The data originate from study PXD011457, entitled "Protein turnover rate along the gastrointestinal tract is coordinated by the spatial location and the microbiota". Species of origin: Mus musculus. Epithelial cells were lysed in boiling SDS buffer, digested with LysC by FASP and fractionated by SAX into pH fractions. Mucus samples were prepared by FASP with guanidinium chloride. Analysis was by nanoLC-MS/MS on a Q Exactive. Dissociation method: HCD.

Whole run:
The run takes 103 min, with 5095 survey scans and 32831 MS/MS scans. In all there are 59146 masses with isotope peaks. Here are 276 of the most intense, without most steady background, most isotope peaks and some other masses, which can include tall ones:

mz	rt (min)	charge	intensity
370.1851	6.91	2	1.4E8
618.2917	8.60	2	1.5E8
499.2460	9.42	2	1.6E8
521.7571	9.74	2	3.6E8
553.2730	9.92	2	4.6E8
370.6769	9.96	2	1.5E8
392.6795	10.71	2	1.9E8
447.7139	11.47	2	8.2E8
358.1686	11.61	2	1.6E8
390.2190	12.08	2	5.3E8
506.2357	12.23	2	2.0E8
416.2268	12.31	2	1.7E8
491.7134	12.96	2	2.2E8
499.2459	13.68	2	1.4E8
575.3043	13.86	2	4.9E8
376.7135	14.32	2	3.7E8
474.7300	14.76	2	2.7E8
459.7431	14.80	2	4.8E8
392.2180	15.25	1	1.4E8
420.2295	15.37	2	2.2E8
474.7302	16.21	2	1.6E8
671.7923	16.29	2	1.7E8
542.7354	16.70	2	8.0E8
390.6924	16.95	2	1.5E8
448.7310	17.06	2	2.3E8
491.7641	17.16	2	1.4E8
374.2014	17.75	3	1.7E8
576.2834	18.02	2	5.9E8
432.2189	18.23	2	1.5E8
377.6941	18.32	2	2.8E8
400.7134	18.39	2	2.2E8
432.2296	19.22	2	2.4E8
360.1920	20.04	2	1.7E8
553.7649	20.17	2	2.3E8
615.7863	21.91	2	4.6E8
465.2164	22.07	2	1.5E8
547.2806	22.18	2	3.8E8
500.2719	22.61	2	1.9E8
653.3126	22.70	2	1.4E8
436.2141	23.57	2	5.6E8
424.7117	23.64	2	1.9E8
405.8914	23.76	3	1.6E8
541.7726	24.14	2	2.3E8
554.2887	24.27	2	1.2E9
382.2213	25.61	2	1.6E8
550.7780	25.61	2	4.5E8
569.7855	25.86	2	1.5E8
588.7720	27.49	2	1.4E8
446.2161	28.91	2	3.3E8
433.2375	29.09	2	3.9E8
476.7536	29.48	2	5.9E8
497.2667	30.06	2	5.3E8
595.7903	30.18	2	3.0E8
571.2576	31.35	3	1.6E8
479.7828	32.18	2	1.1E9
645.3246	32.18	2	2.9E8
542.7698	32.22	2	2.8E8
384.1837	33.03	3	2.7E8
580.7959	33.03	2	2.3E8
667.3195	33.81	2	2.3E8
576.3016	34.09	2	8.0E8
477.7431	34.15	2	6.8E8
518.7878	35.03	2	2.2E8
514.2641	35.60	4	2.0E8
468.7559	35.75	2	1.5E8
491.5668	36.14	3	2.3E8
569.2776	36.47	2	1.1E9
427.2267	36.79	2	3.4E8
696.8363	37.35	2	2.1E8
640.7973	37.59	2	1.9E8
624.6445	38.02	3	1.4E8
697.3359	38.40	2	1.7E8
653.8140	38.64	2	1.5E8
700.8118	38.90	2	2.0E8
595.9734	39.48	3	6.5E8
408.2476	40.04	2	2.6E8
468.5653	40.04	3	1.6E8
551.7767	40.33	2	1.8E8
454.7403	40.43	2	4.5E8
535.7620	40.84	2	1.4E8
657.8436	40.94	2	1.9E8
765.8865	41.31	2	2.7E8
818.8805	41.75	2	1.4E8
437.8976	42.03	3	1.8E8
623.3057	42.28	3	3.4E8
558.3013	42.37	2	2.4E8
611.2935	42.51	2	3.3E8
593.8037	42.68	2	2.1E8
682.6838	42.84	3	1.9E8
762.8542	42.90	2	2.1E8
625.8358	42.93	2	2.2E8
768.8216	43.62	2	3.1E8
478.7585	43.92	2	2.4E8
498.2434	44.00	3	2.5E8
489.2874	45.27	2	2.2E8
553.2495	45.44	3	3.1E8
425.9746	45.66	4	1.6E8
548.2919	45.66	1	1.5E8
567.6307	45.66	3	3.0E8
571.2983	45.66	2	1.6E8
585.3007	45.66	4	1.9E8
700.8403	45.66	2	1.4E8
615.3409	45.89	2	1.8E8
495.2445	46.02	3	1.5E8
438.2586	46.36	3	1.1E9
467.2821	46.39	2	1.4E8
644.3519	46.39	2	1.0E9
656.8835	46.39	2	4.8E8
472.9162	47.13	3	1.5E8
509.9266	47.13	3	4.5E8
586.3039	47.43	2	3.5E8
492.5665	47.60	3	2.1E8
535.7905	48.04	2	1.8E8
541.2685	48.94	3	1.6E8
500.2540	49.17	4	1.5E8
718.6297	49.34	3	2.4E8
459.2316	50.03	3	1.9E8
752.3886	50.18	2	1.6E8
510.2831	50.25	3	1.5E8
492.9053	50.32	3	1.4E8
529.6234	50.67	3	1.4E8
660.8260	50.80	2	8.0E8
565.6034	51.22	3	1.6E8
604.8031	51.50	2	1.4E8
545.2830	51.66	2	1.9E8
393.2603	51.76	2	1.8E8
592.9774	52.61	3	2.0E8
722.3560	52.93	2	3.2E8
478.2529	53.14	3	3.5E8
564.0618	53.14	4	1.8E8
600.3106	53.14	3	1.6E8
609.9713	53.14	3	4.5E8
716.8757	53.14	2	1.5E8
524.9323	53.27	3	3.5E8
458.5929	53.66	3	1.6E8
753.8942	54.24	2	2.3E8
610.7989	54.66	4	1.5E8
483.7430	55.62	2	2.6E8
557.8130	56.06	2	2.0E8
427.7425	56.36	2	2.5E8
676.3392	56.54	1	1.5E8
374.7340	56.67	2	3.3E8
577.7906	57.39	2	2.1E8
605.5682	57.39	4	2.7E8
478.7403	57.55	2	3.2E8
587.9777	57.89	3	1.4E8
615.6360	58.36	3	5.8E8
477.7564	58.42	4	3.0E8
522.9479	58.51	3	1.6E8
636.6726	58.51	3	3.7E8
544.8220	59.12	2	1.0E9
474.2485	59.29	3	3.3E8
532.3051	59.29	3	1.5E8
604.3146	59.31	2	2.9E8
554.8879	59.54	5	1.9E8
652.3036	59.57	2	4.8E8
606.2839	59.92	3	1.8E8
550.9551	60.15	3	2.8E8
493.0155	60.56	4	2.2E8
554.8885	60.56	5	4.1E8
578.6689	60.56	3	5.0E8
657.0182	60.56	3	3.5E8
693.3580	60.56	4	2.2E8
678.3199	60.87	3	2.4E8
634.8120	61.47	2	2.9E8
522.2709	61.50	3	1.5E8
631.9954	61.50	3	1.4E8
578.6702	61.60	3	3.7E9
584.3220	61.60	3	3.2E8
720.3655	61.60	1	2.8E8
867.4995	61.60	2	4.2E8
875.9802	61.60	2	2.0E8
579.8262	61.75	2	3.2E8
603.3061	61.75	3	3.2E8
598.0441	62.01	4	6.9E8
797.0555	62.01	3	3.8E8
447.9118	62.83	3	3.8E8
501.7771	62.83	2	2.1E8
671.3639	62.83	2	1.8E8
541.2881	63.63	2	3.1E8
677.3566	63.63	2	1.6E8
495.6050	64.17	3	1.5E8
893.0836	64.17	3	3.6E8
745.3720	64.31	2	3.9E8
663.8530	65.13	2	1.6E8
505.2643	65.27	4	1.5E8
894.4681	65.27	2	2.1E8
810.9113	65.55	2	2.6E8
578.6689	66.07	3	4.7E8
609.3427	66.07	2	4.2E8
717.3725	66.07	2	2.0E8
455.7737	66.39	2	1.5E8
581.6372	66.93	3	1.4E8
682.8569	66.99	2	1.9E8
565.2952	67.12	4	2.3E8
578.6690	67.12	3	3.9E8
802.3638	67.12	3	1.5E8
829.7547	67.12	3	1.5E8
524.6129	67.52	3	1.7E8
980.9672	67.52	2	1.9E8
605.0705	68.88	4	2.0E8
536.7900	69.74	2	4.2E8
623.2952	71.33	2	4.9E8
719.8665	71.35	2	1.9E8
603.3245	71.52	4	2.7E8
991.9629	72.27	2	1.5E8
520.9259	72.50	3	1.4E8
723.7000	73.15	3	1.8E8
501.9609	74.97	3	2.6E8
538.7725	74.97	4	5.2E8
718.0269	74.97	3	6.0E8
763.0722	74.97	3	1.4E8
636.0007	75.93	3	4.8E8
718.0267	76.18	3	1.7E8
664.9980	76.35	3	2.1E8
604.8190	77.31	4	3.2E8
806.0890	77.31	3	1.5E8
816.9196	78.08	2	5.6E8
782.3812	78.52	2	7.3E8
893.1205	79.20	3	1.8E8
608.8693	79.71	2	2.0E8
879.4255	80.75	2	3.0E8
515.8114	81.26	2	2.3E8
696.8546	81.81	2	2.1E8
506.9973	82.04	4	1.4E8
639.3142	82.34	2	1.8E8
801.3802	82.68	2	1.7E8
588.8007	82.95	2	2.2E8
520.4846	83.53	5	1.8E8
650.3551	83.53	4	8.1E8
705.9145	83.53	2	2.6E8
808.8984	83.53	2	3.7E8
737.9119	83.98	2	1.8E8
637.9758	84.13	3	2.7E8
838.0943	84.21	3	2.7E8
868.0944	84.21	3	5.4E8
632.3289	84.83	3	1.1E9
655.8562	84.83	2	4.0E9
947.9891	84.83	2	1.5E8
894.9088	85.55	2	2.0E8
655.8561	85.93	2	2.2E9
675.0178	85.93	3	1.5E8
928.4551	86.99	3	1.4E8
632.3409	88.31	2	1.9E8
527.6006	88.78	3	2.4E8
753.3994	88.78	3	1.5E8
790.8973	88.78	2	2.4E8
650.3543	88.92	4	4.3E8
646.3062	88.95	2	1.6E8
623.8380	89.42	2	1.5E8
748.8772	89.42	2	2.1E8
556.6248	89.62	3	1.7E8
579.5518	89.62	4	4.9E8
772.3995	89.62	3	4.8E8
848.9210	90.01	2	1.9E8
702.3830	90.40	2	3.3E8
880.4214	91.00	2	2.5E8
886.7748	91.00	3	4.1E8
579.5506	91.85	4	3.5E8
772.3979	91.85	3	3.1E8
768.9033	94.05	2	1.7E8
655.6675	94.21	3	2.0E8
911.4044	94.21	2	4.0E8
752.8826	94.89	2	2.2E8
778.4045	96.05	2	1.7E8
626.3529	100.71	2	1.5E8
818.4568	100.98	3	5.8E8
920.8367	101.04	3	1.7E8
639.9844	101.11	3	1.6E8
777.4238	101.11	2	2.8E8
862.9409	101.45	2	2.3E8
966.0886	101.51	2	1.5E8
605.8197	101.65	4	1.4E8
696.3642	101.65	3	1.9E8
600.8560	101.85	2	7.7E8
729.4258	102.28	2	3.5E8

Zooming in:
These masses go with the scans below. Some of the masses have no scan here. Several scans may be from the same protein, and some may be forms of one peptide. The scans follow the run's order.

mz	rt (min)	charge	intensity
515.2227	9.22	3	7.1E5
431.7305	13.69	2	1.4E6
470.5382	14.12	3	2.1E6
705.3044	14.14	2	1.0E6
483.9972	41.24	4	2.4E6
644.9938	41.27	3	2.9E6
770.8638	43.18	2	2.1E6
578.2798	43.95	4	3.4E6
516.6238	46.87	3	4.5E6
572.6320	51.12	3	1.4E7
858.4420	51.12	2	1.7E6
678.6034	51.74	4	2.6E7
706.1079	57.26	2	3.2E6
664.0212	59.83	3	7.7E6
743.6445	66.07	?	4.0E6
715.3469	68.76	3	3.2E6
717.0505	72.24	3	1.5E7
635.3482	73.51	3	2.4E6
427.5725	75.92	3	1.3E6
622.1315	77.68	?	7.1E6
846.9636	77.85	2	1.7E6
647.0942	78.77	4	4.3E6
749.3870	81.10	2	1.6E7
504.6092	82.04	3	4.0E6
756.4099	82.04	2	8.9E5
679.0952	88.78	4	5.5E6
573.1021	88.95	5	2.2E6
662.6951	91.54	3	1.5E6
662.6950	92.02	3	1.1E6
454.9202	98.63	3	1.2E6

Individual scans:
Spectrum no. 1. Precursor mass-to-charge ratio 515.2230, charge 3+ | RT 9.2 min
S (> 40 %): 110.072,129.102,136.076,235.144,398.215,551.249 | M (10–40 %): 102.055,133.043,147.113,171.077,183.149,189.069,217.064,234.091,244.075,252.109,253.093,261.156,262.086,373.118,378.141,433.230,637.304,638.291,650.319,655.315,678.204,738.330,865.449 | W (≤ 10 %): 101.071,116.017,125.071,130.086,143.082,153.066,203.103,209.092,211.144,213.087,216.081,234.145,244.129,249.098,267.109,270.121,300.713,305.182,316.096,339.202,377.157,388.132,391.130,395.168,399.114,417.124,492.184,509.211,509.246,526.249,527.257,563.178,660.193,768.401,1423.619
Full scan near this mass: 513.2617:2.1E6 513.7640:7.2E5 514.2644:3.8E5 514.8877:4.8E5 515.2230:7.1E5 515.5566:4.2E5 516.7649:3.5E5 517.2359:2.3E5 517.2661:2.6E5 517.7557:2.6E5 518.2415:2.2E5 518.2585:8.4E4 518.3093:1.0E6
Fragment assignments:
ion	m/z
y1 +K	147.113
y2 +N	261.156
y3 +H	398.215
y4 +E	527.257
y5 +Q	655.315
y6 +I	768.401
y7 +P	865.449
y7++	433.230
b2 +C[+57.0215]T	262.086
b3 +E	391.130
b5 +GD	563.178
b6 +D	678.204
y1-H2O	129.102
y1-NH3	130.086
y2-NH3	244.129
y4-H2O	509.246
y5-H2O	637.304
y5-NH3	638.291
b2-H2O	244.075
b3-H2O	373.118
b6-H2O	660.193
a1	133.043
a2	234.091
prec-NH3+++	509.211
internal PI-CO	183.149
internal PI	211.144
internal DP	213.087
internal EH-H2O	249.098
internal HN	252.109
internal EH	267.109
internal PIQ	339.202
internal QEH-H2O	377.157
internal QEH	395.168
internal EGDD	417.124
immonium Q	101.071
immonium E	102.055
immonium H	110.072
Proposed peptide: C[+57.0215]TEGDDPIQEHNK at M+1 (99%)
Protein: Baculoviral IAP repeat-containing protein 1a (Naip1, Q9QWK5)

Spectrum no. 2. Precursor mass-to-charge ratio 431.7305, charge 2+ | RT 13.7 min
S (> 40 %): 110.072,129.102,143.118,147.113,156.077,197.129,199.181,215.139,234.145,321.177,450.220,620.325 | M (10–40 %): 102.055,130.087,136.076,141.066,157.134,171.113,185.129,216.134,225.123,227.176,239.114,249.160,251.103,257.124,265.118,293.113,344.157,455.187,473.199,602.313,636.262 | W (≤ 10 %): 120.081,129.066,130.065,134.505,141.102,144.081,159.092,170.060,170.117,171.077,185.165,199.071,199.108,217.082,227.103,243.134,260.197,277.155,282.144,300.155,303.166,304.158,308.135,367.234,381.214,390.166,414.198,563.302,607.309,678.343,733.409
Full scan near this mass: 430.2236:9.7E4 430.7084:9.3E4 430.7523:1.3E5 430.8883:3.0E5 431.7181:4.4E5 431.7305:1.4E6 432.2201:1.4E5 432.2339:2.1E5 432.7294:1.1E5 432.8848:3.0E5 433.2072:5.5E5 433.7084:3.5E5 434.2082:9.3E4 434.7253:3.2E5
Fragment assignments:
ion	m/z
y1 +K	147.113
y2 +S	234.145
y3 +S	321.177
y4 +E	450.220
y5 +L	563.302
y6 +G	620.325
y7 +L	733.409
b2 +EL	243.134
b3 +G	300.155
y1-H2O	129.102
y1-NH3	130.087
y2-H2O	216.134
y3-H2O	303.166
y6-H2O	602.313
b2-H2O	225.123
b3-H2O	282.144
a1	102.055
a2	215.139
Proposed peptide: ELGLESSK (99%)
Protein: Diamine oxidase [copper-containing] (Aoc1, Q8JZQ5)

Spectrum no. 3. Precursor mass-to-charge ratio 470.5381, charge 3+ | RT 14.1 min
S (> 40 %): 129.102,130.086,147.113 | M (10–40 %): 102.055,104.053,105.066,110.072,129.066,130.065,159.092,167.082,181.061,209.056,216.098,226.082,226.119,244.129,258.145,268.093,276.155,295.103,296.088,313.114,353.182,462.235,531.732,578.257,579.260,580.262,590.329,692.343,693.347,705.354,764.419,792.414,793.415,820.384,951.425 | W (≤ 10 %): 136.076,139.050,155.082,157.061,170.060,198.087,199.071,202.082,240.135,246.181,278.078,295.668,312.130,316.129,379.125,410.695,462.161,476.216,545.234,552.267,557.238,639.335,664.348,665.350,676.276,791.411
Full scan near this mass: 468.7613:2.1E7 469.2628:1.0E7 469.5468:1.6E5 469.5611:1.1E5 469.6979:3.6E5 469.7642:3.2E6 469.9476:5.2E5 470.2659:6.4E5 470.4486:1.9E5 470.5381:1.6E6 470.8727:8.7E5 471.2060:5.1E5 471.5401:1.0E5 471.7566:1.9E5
Fragment assignments:
ion	m/z
y1 +K	147.113
y2 +E	276.155
y3 +W	462.235
y4 +K	590.329
y4++	295.668
y5 +D	705.354
y5++	353.182
y6 +D	820.384
y6++	410.695
y7 +M	951.425
y7++	476.216
y1-H2O	129.102
y1-NH3	130.086
y2-H2O	258.145
y8-NH3++	531.732
b2-H2O	226.082
b3-H2O	313.114
a1	102.055
a2	216.098
internal NS	202.082
internal DK	244.129
internal WE	316.129
internal SQMD	462.161
internal DDKW	545.234
immonium M	104.053
immonium W	159.092
Proposed peptide: ENSQMDDKWEK (99%)
Protein: Vacuolar protein sorting-associated protein 35 (Vps35, Q9EQH3)

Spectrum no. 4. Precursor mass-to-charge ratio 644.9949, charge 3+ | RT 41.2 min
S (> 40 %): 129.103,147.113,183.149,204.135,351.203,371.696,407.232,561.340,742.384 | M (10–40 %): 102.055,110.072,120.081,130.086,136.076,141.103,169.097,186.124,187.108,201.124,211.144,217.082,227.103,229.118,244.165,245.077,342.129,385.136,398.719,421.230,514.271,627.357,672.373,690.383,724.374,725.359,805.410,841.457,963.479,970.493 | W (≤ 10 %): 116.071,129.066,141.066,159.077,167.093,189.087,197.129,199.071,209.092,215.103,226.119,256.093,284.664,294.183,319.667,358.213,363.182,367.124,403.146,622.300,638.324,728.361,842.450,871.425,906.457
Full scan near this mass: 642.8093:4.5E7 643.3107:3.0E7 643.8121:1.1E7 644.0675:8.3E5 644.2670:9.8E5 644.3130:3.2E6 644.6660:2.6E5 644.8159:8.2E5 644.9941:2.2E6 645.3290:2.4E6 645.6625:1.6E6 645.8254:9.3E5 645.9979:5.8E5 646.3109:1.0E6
Fragment assignments:
ion	m/z
y1 +K	147.113
y2 +G	204.135
y3 +F	351.203
y5 +PI	561.340
y6 +E	690.383
y7 +D	805.410
y8 +T	906.457
y9 +G	963.479
b4	514.271
b5 +L	627.357
b6 +D	742.384
b6++	371.696
b7 +V	841.457
b7++	421.230
b8 +E	970.493
b11++ +GTD	622.300
y1-H2O	129.103
y1-NH3	130.086
y2-H2O	186.124
y2-NH3	187.108
y6-H2O	672.373
b2-NH3	226.119
b6-H2O	724.374
b6-NH3	725.359
b6-NH3++	363.182
internal GT-H2O	141.066
internal GT	159.077
internal PI-CO	183.149
internal TD-CO	189.087
internal TD-H2O	199.071
internal DL-CO	201.124
internal EP-H2O	209.092
internal PI	211.144
internal DV	215.103
internal TD	217.082
internal EP	227.103
internal DL	229.118
internal DE	245.077
internal DEP	342.129
internal PIF	358.213
internal EGTD	403.146
immonium E	102.055
immonium F	120.081
Proposed peptide: NKRDLDVEGTDEPIFGK (99%)
Protein: Exosome RNA helicase MTR4 (Mtrex, Q9CZU3)

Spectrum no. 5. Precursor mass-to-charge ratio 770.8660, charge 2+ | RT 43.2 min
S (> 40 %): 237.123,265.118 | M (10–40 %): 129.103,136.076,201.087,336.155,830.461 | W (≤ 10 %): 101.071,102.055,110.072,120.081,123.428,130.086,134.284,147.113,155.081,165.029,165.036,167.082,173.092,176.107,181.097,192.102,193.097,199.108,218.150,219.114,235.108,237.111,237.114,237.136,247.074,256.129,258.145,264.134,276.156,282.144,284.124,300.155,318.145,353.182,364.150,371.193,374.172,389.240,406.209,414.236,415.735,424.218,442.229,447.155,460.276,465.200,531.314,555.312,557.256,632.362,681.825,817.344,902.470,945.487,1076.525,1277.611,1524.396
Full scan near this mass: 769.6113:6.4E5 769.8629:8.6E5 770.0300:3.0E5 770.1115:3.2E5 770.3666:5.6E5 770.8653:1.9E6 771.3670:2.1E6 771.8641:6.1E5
Fragment assignments:
ion	m/z
y1 +K	147.113
y2 +E	276.156
y3 +L	389.240
y4 +A	460.276
y5 +A	531.314
y6 +T	632.362
y8 +PT	830.461
y8++	415.735
y9 +D	945.487
y10 +M	1076.525
b2 +TY	265.118
b3 +A	336.155
b4 +E	465.200
y1-H2O	129.103
y1-NH3	130.086
y2-H2O	258.145
b3-H2O	318.145
a2	237.123
internal TA-H2O	155.081
internal TA	173.092
internal PT-H2O	181.097
internal PT	199.108
internal AE	201.087
internal YA	235.108
internal MD	247.074
internal PTT-H2O	282.144
internal PTT	300.155
internal YAE	364.150
internal PTTA	371.193
internal PTTAA	442.229
internal AEMD	447.155
internal PTTAAL	555.312
immonium E	102.055
immonium Y	136.076
Proposed peptide: TYAEMDPTTAALEK (99%)
Protein: Histone acetyltransferase KAT8 (Kat8, Q9D1P2)

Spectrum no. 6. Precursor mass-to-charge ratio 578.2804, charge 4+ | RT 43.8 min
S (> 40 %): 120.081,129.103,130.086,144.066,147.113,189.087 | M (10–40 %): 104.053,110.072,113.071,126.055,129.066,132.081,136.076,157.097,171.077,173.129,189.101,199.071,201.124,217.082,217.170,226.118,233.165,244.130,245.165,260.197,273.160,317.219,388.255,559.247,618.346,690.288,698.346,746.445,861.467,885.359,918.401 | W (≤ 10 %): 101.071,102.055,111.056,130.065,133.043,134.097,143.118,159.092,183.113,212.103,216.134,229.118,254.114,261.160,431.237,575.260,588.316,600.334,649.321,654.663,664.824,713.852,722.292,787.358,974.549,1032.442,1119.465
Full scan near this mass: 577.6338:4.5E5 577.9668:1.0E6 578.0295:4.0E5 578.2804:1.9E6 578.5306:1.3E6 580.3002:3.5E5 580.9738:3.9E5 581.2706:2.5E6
Fragment assignments:
ion	m/z
y1 +K	147.113
y2 +I	260.197
y3 +G	317.219
y4 +A	388.255
y6 +TE	618.346
y7 +K	746.445
y8 +D	861.467
y8++	431.237
y9 +I	974.549
y11++ +NS	588.316
y18+++	654.663
y19+++ +M	698.346
b2 +DT	217.082
b5 +MAR	575.260
y1-H2O	129.103
y1-NH3	130.086
y6-H2O	600.334
b2-H2O	199.071
a2	189.087
immonium E	102.055
immonium M	104.053
Proposed peptide: DTMARSEDLDNSIDKTEAGIK at M+1 (99%)
Protein: Structural maintenance of chromosomes protein 3 (Smc3, Q9CW03)

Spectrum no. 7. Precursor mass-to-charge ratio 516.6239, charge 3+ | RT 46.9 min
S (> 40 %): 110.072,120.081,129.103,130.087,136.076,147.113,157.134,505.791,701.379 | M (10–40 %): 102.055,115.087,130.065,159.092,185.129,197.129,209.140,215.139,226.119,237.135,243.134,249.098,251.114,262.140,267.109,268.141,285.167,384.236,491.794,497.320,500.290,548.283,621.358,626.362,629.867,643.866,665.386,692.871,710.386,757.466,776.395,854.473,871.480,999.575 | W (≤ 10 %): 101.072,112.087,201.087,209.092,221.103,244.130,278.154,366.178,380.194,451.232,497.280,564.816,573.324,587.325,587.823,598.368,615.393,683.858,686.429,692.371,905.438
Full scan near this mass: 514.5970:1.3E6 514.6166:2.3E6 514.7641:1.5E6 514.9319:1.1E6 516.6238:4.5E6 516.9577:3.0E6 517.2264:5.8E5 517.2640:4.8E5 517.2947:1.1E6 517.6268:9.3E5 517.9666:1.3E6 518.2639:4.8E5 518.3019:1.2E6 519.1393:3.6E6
Fragment assignments:
ion	m/z
y1 +K	147.113
y2 +D	262.140
b2 +QR	285.167
b3 +V	384.236
b4 +I	497.320
b5 +E	626.362
b7 +LD	854.473
b8++ +R	505.791
b9++ +Y	587.325
b10++ +L	643.866
b11++ +D	701.379
y1-H2O	129.103
y1-NH3	130.087
y2-H2O	244.130
b2-NH3	268.141
b8-NH3++	497.280
b11-H2O++	692.371
b11-NH3++	692.871
a1	101.072
a5	598.368
internal IE-CO	215.139
internal IE	243.134
internal LDRY	548.283
immonium E	102.055
immonium R-NH3	112.087
immonium Y	136.076
b9++ 13C	587.823
Proposed peptide: QRVIELDRYLDK (99%)
Protein: Ectonucleotide pyrophosphatase/phosphodiesterase family member 5 (Enpp5, Q9EQG7)

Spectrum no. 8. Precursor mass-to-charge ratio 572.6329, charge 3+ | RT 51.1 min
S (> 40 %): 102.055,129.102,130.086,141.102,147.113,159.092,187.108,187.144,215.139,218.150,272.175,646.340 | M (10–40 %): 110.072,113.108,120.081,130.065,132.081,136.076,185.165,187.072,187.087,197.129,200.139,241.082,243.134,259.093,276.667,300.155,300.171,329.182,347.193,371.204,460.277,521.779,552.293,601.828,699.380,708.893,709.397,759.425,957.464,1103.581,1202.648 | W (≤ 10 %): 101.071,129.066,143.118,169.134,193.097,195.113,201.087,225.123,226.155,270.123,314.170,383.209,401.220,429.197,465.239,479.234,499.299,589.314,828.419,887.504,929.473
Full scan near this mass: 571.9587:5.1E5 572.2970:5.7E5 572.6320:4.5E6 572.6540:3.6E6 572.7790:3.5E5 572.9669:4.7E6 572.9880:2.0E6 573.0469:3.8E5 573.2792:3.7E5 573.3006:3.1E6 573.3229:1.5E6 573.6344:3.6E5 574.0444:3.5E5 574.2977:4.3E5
Fragment assignments:
ion	m/z
y1 +K	147.113
y2 +A	218.150
y3 +E	347.193
y4 +L	460.277
y5 +E	589.314
y6 +G	646.340
y7 +L	759.425
b3 +DVR	371.204
b4 +K	499.299
b6 +AE	699.380
b7 +E	828.419
b8 +E	957.464
b8++	479.234
y1-H2O	129.102
y1-NH3	130.086
y2-H2O	200.139
y3-H2O	329.182
b5-H2O++	276.667
a2	187.108
a8	929.473
internal ELG	300.155
internal LEA	314.170
internal EELG	429.197
immonium E	102.055
Proposed peptide: DVRKAEEELGELEAK (99%)
Protein: Structural maintenance of chromosomes protein 3 (Smc3, Q9CW03)
Likely co-fragmented peptide: LWTLVSEQTRVNAAK (3+, m/z 572.65): b2 300.171, b3 401.220, y8 887.504, y10 1103.581, y11 1202.648

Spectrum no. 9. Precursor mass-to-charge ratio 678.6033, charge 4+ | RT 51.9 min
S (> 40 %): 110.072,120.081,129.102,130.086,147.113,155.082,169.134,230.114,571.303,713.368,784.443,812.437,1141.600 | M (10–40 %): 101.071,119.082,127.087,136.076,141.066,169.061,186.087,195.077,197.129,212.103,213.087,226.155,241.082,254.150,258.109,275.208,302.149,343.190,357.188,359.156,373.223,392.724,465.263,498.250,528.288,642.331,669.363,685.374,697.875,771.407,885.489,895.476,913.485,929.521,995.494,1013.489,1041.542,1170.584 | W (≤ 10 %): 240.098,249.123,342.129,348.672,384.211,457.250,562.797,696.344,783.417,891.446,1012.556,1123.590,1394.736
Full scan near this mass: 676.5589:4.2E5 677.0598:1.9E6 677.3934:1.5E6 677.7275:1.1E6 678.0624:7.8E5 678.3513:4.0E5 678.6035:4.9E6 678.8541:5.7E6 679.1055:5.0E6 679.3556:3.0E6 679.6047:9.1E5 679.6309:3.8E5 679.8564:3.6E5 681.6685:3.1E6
Fragment assignments: no ion series assigned
Proposed peptide: not identified

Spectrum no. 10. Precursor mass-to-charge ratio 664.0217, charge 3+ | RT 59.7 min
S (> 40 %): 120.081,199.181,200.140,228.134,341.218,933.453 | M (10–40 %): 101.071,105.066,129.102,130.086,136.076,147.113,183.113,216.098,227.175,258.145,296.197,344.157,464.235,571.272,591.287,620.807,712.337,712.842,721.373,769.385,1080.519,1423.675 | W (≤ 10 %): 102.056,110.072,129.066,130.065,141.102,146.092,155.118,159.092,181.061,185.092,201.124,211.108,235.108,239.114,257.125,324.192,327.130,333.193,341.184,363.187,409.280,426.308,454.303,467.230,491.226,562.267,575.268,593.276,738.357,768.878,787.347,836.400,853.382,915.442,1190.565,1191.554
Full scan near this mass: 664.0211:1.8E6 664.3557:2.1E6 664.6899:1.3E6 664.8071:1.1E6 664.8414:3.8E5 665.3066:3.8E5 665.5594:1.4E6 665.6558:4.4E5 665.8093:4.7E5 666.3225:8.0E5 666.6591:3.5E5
Fragment assignments:
ion	m/z
y1 +K	147.113
y3 +SE	363.187
y4 +T	464.235
y5 +E	593.276
y6 +K	721.373
y7 +D	836.400
y8 +P	933.453
y8++	467.230
y9 +F	1080.519
y12 +SQQ	1423.675
y12++	712.337
y13++ +I	768.878
b2 +IL	227.175
b3 +N	341.218
b4 +L	454.303
y1-H2O	129.102
y1-NH3	130.086
y2-H2O	258.145
y5-H2O	575.268
y8-H2O	915.442
y10-H2O	1190.565
y10-NH3	1191.554
b3-NH3	324.192
a2	199.181
a4	426.308
internal IS-H2O	183.113
internal LN-CO	200.140
internal IS	201.124
internal SQ	216.098
internal LN	228.134
internal QQ	257.125
internal PDK	341.184
internal SQQ	344.157
internal SQQF	491.226
internal PDKET	571.272
immonium Q	101.071
immonium E	102.056
immonium F	120.081
y12++ 13C	712.842
y13++ 13C	769.385
Proposed peptide: ILNLISQQFPDKETSEK (99%)
Protein: Baculoviral IAP repeat-containing protein 1a (Naip1, Q9QWK5)

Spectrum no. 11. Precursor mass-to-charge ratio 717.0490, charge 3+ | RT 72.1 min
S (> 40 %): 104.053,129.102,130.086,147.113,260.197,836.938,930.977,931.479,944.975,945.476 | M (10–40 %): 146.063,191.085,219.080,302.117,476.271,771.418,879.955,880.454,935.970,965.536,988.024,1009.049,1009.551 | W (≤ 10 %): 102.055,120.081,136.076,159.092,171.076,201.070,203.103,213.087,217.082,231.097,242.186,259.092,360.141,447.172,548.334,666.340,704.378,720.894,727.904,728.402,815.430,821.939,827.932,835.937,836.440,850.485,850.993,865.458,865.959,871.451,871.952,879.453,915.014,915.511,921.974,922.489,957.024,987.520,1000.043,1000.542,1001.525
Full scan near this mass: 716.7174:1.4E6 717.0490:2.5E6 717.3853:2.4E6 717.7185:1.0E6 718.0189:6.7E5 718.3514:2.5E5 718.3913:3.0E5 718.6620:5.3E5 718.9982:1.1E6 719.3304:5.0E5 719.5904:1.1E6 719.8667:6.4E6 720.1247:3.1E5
Fragment assignments:
ion	m/z
y1 +K	147.113
y2 +I	260.197
y4 +SE	476.271
y6 +LD	704.378
y14++	850.485
y15++ +E	915.014
y16++ +T	965.536
y17++ +S	1009.049
b2 +MS	219.080
b11++	666.340
b14++ +LLD	836.938
b15++ +S	880.454
b16++ +E	944.975
b17++ +I	1001.525
y1-H2O	129.102
y1-NH3	130.086
y2-H2O	242.186
y16-NH3++	957.024
y17-H2O++	1000.043
y17-NH3++	1000.542
b2-H2O	201.070
b3-H2O	302.117
b14-H2O++	827.932
b15-H2O++	871.451
b16-H2O++	935.970
a2	191.085
internal TE-CO	203.103
internal TE-H2O	213.087
internal SE	217.082
internal TE	231.097
internal EE	259.092
internal TEE	360.141
internal STEE	447.172
immonium E	102.055
immonium M	104.053
y14++ 13C	850.993
b15-H2O++ 13C	871.952
y15++ 13C	915.511
b16++ 13C	945.476
y17++ 13C	1009.551
Proposed peptide: MSTEEIVQRTRLLDSEIK at M+1 (99%)
Protein: 26S proteasome regulatory subunit 6A (Psmc3, O88685)

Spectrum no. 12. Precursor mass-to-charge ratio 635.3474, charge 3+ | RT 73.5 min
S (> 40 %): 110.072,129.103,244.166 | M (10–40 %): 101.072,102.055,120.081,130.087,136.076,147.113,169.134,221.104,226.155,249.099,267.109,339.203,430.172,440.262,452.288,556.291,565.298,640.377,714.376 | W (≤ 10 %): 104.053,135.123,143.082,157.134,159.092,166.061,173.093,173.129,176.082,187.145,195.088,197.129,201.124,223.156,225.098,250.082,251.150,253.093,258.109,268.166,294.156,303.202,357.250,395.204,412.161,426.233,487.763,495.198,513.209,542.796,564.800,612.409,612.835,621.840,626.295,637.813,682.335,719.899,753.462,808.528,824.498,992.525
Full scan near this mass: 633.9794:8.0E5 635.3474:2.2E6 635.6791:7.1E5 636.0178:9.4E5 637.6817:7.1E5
Fragment assignments:
ion	m/z
y1 +K	147.113
y2 +P	244.166
y3 +L	357.250
y6 +AAI	612.409
y8 +PV	808.528
b2 +EH	267.109
b3 +Y	430.172
b12++	682.335
y1-H2O	129.103
y1-NH3	130.087
y2-H2O	226.155
b2-H2O	249.099
b3-H2O	412.161
b4-H2O	513.209
b5-H2O	626.295
b11-H2O++	637.813
a1	102.055
internal AA	143.082
internal PV-CO	169.134
internal PV	197.129
internal HS	225.098
internal DH	253.093
internal PVA	268.166
internal PVAA	339.203
internal PVAAI	452.288
immonium H	110.072
immonium Y	136.076
Proposed peptide: EHYTLIDHSPVAAILPK (99%)
Protein: Ectonucleotide pyrophosphatase/phosphodiesterase family member 5 (Enpp5, Q9EQG7)

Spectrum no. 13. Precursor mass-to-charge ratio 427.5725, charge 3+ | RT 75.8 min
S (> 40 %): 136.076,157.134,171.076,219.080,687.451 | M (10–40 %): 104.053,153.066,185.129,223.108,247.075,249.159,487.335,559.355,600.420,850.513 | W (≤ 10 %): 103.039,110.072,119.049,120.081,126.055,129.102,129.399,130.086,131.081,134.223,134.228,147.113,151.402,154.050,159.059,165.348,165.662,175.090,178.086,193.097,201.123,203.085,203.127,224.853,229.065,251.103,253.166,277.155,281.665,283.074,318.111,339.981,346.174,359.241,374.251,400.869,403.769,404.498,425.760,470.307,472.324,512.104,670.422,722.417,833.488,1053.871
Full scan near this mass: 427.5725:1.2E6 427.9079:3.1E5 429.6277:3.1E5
Fragment assignments:
ion	m/z
y1 +K	147.113
y3 +RA	374.251
y4 +L	487.335
y5 +L	600.420
y6 +S	687.451
y7 +Y	850.513
y7++	425.760
b2 +DM	247.075
b3 +A	318.111
y1-H2O	129.102
y1-NH3	130.086
y2-NH3	201.123
y4-NH3	470.307
y6-NH3	670.422
y7-NH3	833.488
b2-H2O	229.065
a2	219.080
internal AL-CO	157.134
internal MA-CO	175.090
internal AL	185.129
internal MA	203.085
internal YS-CO	223.108
internal LY-CO	249.159
internal YS	251.103
internal LY	277.155
immonium M	104.053
immonium Y	136.076
Proposed peptide: DMALYSLLRAK (99%)
Protein: GPI-N-acetylgalactosamine transferase PGAP4 (Pgap4, Q91YV9)

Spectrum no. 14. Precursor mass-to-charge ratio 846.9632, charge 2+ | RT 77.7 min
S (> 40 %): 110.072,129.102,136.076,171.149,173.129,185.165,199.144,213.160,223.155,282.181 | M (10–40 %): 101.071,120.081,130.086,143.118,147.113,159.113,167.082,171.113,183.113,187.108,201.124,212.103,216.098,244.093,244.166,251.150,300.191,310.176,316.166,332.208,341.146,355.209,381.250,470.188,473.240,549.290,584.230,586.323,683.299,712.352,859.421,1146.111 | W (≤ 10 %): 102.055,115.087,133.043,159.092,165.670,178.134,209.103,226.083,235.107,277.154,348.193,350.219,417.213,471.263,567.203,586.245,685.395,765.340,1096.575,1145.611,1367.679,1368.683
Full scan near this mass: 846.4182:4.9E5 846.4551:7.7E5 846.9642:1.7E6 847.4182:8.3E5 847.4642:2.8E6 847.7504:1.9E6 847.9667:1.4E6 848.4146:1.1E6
Fragment assignments:
ion	m/z
y1 +K	147.113
y2 +Y	310.176
y3 +Y	473.240
y4 +I	586.323
y5 +V	685.395
y11	1367.679
b2 +IV	213.160
y1-H2O	129.102
y1-NH3	130.086
a2	185.165
internal PNE	341.146
internal PNEE	470.188
internal PNEEN	584.230
internal PNEENV	683.299
immonium E	102.055
immonium Y	136.076
y11 13C	1368.683
Proposed peptide: IVIPNEENVVIYYK (99%)
Protein: Exosome RNA helicase MTR4 (Mtrex, Q9CZU3)
Likely co-fragmented peptide: VVTVFSVADGYSENNVFYGHHAK (3+, m/z 847.41): b2 199.144, b3 300.191, y3 355.209, y5 549.290, y6 712.352, y7 859.421

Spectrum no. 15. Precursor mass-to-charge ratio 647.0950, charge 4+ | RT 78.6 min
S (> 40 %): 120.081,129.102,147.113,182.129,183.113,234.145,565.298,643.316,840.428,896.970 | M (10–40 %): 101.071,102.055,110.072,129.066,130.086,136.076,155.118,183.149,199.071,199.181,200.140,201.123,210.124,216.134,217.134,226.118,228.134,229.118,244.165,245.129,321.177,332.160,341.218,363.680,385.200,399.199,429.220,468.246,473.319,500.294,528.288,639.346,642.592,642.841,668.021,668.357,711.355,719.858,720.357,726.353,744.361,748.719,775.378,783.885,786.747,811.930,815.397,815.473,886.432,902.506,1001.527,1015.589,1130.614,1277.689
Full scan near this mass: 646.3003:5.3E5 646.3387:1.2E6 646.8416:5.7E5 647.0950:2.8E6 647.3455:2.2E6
Fragment assignments:
ion	m/z
y1 +K	147.113
y2 +S	234.145
y3 +S	321.177
y4 +F	468.246
y5 +P	565.298
y19+++	748.719
b2 +QV	228.134
b3 +I	341.218
y1-H2O	129.102
y1-NH3	130.086
y2-H2O	216.134
b2-H2O	210.124
b17-H2O++	1001.527
a1	101.071
a2	200.140
prec-NH3++++	642.592
internal PFS	332.160
immonium F	120.081
immonium Y	136.076
prec-NH3++++ 13C	642.841
Proposed peptide: QVIIQGFRSYRDQTIVDPFSSK at M+1 (90%)
Protein: Structural maintenance of chromosomes protein 3 (Smc3, Q9CW03)

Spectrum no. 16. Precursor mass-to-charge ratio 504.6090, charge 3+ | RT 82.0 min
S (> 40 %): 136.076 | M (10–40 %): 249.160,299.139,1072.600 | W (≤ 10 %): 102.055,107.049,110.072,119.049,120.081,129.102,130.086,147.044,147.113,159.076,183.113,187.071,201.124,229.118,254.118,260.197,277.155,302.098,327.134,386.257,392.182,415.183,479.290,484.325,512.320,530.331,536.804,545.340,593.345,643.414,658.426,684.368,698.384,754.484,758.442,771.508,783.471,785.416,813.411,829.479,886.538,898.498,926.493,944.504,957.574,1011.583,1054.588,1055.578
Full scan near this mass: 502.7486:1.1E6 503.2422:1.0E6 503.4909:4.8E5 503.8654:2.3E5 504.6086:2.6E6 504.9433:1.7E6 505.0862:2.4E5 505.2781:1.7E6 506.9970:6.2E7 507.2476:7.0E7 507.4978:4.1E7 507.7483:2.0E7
Fragment assignments:
ion	m/z
y1 +K	147.113
y2 +I	260.197
y4 +RE	545.340
y5 +L	658.426
y6 +L	771.508
y6++	386.257
y7 +D	886.538
y8 +A	957.574
y8++	479.290
y9 +D	1072.600
y9++	536.804
y10++ +I	593.345
b2 +YY	327.134
y1-H2O	129.102
y1-NH3	130.086
y6-NH3	754.484
y9-H2O	1054.588
y9-NH3	1055.578
a2	299.139
internal DA-CO	159.076
internal DA	187.071
internal ID-CO	201.124
internal ID	229.118
internal YI-CO	249.160
internal YI	277.155
internal DAD	302.098
internal YID	392.182
internal IDAD	415.183
internal LLRE	512.320
immonium E	102.055
immonium Y	136.076
Proposed peptide: YYIDADLLREIK (99%)
Protein: Nuclear pore complex protein Nup54 (Nup54, Q8BTS4)

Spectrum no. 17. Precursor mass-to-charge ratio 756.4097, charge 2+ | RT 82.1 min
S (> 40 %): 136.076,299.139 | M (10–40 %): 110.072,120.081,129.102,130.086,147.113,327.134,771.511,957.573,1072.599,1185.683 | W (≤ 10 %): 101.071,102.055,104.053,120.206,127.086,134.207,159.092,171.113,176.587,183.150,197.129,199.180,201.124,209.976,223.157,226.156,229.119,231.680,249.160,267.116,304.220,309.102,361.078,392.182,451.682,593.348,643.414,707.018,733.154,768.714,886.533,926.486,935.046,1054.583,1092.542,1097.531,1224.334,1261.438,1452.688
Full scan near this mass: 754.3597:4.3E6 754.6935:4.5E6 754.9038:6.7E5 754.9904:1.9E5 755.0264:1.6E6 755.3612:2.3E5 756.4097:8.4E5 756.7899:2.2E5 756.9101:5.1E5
Same neutral mass as scan 16, in a different charge state and at about the same time. Shared peaks include that scan's b2, y1, y6, y7, y8, y9 and y10++.
Fragment assignments:
ion	m/z
y1 +K	147.113
y6	771.511
y7 +D	886.533
y8 +A	957.573
y9 +D	1072.599
y10 +I	1185.683
y10++	593.348
b2 +YY	327.134
y1-H2O	129.102
y1-NH3	130.086
y9-H2O	1054.583
a2	299.139
internal ID-CO	201.124
internal ID	229.119
internal YID	392.182
immonium E	102.055
immonium Y	136.076
Proposed peptide: YYIDADLLREIK (99%)
Protein: Nuclear pore complex protein Nup54 (Nup54, Q8BTS4)

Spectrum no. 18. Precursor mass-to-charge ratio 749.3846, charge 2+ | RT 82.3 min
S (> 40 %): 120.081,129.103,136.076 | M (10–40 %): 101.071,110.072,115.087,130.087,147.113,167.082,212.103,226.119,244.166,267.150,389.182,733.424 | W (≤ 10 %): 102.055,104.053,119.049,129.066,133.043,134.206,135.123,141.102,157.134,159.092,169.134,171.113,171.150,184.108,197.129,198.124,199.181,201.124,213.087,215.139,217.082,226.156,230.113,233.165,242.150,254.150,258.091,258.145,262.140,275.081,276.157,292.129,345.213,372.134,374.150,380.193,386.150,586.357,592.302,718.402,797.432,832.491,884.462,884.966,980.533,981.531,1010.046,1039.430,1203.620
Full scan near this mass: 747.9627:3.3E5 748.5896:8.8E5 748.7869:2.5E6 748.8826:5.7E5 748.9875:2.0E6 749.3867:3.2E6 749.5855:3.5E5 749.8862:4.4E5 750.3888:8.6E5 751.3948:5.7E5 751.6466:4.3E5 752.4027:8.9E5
Fragment assignments:
ion	m/z
y1 +K	147.113
y2 +P	244.166
y3 +T	345.213
y5 +LQ	586.357
y6 +F	733.424
y7 +V	832.491
y10 +PNC[+57.0215]	1203.620
y1-H2O	129.103
y1-NH3	130.087
y2-H2O	226.156
a2	267.150
internal PNC[+57.0215]	372.134
internal NC[+57.0215]V	374.150
immonium Q	101.071
immonium F	120.081
immonium C(cam)	133.043
Proposed peptide: FFPNC[+57.0215]VFLQTPK (99%)
Protein: Baculoviral IAP repeat-containing protein 1a (Naip1, Q9QWK5)
Likely co-fragmented peptide: AGYPQYVSEILEK (2+, m/z 748.89): b2 129.066, y2 276.157, b3 292.129, b4 389.182, y6 718.402, y8 980.533

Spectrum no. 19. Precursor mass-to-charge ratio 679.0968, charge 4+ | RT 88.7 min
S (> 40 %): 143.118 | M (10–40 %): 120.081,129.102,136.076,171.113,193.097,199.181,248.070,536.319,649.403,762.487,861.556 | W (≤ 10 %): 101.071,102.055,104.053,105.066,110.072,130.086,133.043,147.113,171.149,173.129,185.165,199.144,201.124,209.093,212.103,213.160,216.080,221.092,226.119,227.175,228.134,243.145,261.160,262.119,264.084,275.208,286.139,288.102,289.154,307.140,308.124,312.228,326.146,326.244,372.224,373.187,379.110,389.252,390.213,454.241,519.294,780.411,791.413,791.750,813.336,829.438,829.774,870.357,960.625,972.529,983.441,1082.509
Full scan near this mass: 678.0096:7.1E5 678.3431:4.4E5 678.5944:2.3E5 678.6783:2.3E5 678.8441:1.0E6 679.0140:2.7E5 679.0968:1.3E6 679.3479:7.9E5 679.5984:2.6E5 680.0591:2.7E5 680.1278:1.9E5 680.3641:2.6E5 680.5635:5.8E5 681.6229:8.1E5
Fragment assignments:
ion	m/z
y1 +K	147.113
y2 +K	275.208
y3 +N	389.252
y4 +F	536.319
y5 +I	649.403
y6 +L	762.487
y7 +V	861.556
y8 +V	960.625
b2 +AV	171.113
b3 +G	228.134
y1-H2O	129.102
y1-NH3	130.086
y3-NH3	372.224
y4-NH3	519.294
b4-H2O	373.187
a2	143.118
internal VV-CO	171.149
internal LV-CO	185.165
internal GY-CO	193.097
internal VV	199.144
internal LI-CO	199.181
internal PN	212.103
internal LV	213.160
internal GY	221.092
internal LI	227.175
internal NK	243.145
internal SC[+57.0215]	248.070
internal IF	261.160
internal FN	262.119
internal DGL	286.139
internal GYS	308.124
internal LVV	312.228
internal PNN	326.146
internal VLI	326.244
internal SC[+57.0215]M	379.110
internal FNK	390.213
internal PNNK	454.241
immonium E	102.055
immonium M	104.053
immonium F	120.081
immonium C(cam)	133.043
immonium Y	136.076
Proposed peptide: AVGYSC[+57.0215]MPNNKDEDGLVVLIFNKK at M+2 (80%)
Protein: Nuclear pore complex protein Nup54 (Nup54, Q8BTS4), if the peptide is right

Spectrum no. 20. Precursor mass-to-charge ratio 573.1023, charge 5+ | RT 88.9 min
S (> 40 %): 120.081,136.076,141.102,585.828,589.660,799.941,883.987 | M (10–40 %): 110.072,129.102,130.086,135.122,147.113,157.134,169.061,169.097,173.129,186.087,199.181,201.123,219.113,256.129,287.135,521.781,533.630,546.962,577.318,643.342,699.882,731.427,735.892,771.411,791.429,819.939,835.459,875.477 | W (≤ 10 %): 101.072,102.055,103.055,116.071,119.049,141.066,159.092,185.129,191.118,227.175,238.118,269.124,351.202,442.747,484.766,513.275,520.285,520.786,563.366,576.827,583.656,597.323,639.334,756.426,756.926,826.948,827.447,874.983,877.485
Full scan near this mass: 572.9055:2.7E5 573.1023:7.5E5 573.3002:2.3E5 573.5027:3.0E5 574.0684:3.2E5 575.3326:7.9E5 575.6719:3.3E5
Fragment assignments:
ion	m/z
y1 +K	147.113
y4 +FLR	563.366
y7 +QGE	877.485
y9++ +HR	585.828
y10++ +D	643.342
y11++ +L	699.882
y12++ +L	756.426
y13++ +S	799.941
y13+++	533.630
y14++ +A	835.459
y15++ +P	883.987
y15+++	589.660
b2 +AN	186.087
b3 +T	287.135
y1-H2O	129.102
y1-NH3	130.086
y9-H2O++	576.827
y9-NH3++	577.318
y13-NH3++	791.429
y14-NH3++	826.948
y15-H2O++	874.983
y15-NH3++	875.477
b2-NH3	169.061
b3-H2O	269.124
internal PA-CO	141.102
internal PA	169.097
internal SL-CO	173.129
internal LL-CO	199.181
internal SL	201.123
internal LL	227.175
internal PAS-H2O	238.118
internal PAS	256.129
internal PASLLD	597.323
immonium Q	101.072
immonium E	102.055
immonium H	110.072
immonium F	120.081
immonium Y	136.076
y14-NH3++ 13C	827.447
Proposed peptide: ANTMSNYSLLPASLLDHRQGEFLRK (99%)
Protein: Sulfotransferase 2B1 (Sult2b1, O35400)

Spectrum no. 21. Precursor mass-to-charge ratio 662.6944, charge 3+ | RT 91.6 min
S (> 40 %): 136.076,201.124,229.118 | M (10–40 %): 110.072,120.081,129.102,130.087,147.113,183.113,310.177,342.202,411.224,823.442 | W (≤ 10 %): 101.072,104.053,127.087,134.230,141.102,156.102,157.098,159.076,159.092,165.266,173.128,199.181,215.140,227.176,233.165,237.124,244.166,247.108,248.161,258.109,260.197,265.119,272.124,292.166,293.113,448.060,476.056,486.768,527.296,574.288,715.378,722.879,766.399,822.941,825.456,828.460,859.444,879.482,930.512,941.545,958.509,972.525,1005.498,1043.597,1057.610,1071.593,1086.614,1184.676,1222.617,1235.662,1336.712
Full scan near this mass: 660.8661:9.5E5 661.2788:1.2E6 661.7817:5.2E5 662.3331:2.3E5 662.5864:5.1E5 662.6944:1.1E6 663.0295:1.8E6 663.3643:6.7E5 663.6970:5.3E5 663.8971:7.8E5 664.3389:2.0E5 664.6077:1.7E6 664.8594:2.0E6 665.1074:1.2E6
Fragment assignments:
ion	m/z
y1 +K	147.113
y2 +Y	310.177
y3 +T	411.224
y4 +Y	574.288
y9	1005.498
y13++	722.879
y14++ +S	766.399
y15++ +L	822.941
y16++ +I	879.482
b2 +DL	229.118
b3 +I	342.202
y1-H2O	129.102
y1-NH3	130.087
y2-H2O	292.166
a2	201.124
internal LI-CO	199.181
internal LI	227.176
internal YT-CO	237.124
internal YT-H2O	247.108
internal YT	265.119
immonium F	120.081
immonium Y	136.076
y15++ 13C	823.442
Proposed peptide: DLILSPRSVAGGFVYTYK (99%)
Protein: Splicing factor 3B subunit 3 (Sf3b3, Q921M3)

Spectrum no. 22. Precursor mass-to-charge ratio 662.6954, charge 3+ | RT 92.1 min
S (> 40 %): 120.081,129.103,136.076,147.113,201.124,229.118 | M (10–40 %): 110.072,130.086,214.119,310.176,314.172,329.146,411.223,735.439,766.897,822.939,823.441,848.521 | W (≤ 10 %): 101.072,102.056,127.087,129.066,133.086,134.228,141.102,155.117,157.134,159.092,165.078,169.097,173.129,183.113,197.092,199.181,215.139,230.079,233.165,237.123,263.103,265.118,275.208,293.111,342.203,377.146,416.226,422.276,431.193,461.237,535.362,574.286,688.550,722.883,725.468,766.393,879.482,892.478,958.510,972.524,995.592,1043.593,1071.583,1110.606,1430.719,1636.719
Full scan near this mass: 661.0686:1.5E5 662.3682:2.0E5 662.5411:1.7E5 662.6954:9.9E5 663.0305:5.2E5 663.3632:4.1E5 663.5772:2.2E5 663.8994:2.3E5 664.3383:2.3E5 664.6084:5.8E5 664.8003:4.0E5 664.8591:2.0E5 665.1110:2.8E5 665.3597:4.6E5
The same precursor as scan 21. Shared peaks include that scan's y1, y2, y3, y4, y13++, y14++, y15++ and y16++.
Fragment assignments:
ion	m/z
y1 +K	147.113
y2 +Y	310.176
y3 +T	411.223
y4 +Y	574.286
y13++	722.883
y14++ +S	766.393
y15++ +L	822.939
y16++ +I	879.482
b2 +DL	229.118
b3 +I	342.203
y1-H2O	129.103
y1-NH3	130.086
a2	201.124
internal AG-CO	101.072
internal AG	129.066
internal YT-CO	237.123
internal YT	265.118
immonium F	120.081
immonium Y	136.076
y15++ 13C	823.441
Proposed peptide: DLILSPRSVAGGFVYTYK (90%)
Protein: Splicing factor 3B subunit 3 (Sf3b3, Q921M3)

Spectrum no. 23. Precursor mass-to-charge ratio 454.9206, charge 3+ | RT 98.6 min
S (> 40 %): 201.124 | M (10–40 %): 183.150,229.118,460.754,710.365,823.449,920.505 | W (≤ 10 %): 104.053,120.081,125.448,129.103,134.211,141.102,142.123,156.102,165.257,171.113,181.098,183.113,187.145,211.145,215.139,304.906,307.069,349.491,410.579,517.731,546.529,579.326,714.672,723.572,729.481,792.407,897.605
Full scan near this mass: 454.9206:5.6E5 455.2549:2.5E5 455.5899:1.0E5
Fragment assignments:
ion	m/z
y4	579.326
y5 +M	710.365
y6 +L	823.449
y7 +P	920.505
y7++	460.754
b2 +DL	229.118
y1-H2O	129.103
a2	201.124
internal PL-CO	183.150
internal LT-CO	187.145
internal PL	211.145
internal LT	215.139
immonium M	104.053
immonium F	120.081
Proposed peptide: DLLTPLMERFK (99%)
Protein: Exportin-T (Xpot, Q9CRT8)

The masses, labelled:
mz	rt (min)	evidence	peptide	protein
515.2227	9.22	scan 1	C[+57.0215]TEGDDPIQEHNK at M+1	Naip1
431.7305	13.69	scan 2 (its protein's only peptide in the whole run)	ELGLESSK	Aoc1 (rests on one peptide)
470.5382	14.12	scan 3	ENSQMDDKWEK	Vps35
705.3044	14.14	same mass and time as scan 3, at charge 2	ENSQMDDKWEK	Vps35
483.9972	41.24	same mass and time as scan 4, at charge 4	NKRDLDVEGTDEPIFGK	Mtrex
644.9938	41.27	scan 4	NKRDLDVEGTDEPIFGK	Mtrex
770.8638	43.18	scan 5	TYAEMDPTTAALEK	Kat8
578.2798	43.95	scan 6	DTMARSEDLDNSIDKTEAGIK at M+1	Smc3
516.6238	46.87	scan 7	QRVIELDRYLDK	Enpp5
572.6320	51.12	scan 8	DVRKAEEELGELEAK	Smc3
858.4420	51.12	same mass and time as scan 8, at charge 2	DVRKAEEELGELEAK	Smc3
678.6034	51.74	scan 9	unknown	-
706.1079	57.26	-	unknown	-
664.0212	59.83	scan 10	ILNLISQQFPDKETSEK	Naip1
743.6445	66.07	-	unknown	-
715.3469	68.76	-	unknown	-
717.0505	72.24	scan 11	MSTEEIVQRTRLLDSEIK at M+1	Psmc3
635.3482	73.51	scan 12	EHYTLIDHSPVAAILPK	Enpp5
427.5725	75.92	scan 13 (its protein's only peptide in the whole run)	DMALYSLLRAK	Pgap4 (rests on one peptide)
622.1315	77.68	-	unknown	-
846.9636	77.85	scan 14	IVIPNEENVVIYYK	Mtrex
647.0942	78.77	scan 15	QVIIQGFRSYRDQTIVDPFSSK at M+1	Smc3
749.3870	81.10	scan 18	FFPNC[+57.0215]VFLQTPK	Naip1
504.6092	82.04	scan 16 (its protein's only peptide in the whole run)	YYIDADLLREIK	Nup54 (rests on one peptide)
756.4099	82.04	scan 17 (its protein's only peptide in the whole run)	YYIDADLLREIK	Nup54 (rests on one peptide)
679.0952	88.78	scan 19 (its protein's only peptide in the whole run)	AVGYSC[+57.0215]MPNNKDEDGLVVLIFNKK at M+2 (uncertain)	Nup54, if the peptide is right (rests on one peptide)
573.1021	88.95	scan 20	ANTMSNYSLLPASLLDHRQGEFLRK	Sult2b1
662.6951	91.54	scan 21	DLILSPRSVAGGFVYTYK	Sf3b3
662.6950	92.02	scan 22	DLILSPRSVAGGFVYTYK	Sf3b3
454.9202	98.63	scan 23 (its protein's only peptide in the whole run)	DLLTPLMERFK	Xpot (rests on one peptide)

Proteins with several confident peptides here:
- Scans 1, 10 and 18: 3 peptides of Baculoviral IAP repeat-containing protein 1a (Naip1, Q9QWK5). These scans cover residues 325-349 and 1210-1226 of its 1403 residues.
- Scans 4 and 14: 2 peptides of Exosome RNA helicase MTR4 (Mtrex, Q9CZU3). These scans cover residues 60-76 and 613-626 of its 1040 residues.
- Scans 6, 8 and 15: 3 peptides of Structural maintenance of chromosomes protein 3 (Smc3, Q9CW03). These scans cover residues 5-26, 681-695 and 875-895 of its 1217 residues.
- Scans 7 and 12: 2 peptides of Ectonucleotide pyrophosphatase/phosphodiesterase family member 5 (Enpp5, Q9EQG7). These scans cover residues 247-275 of its 477 residues.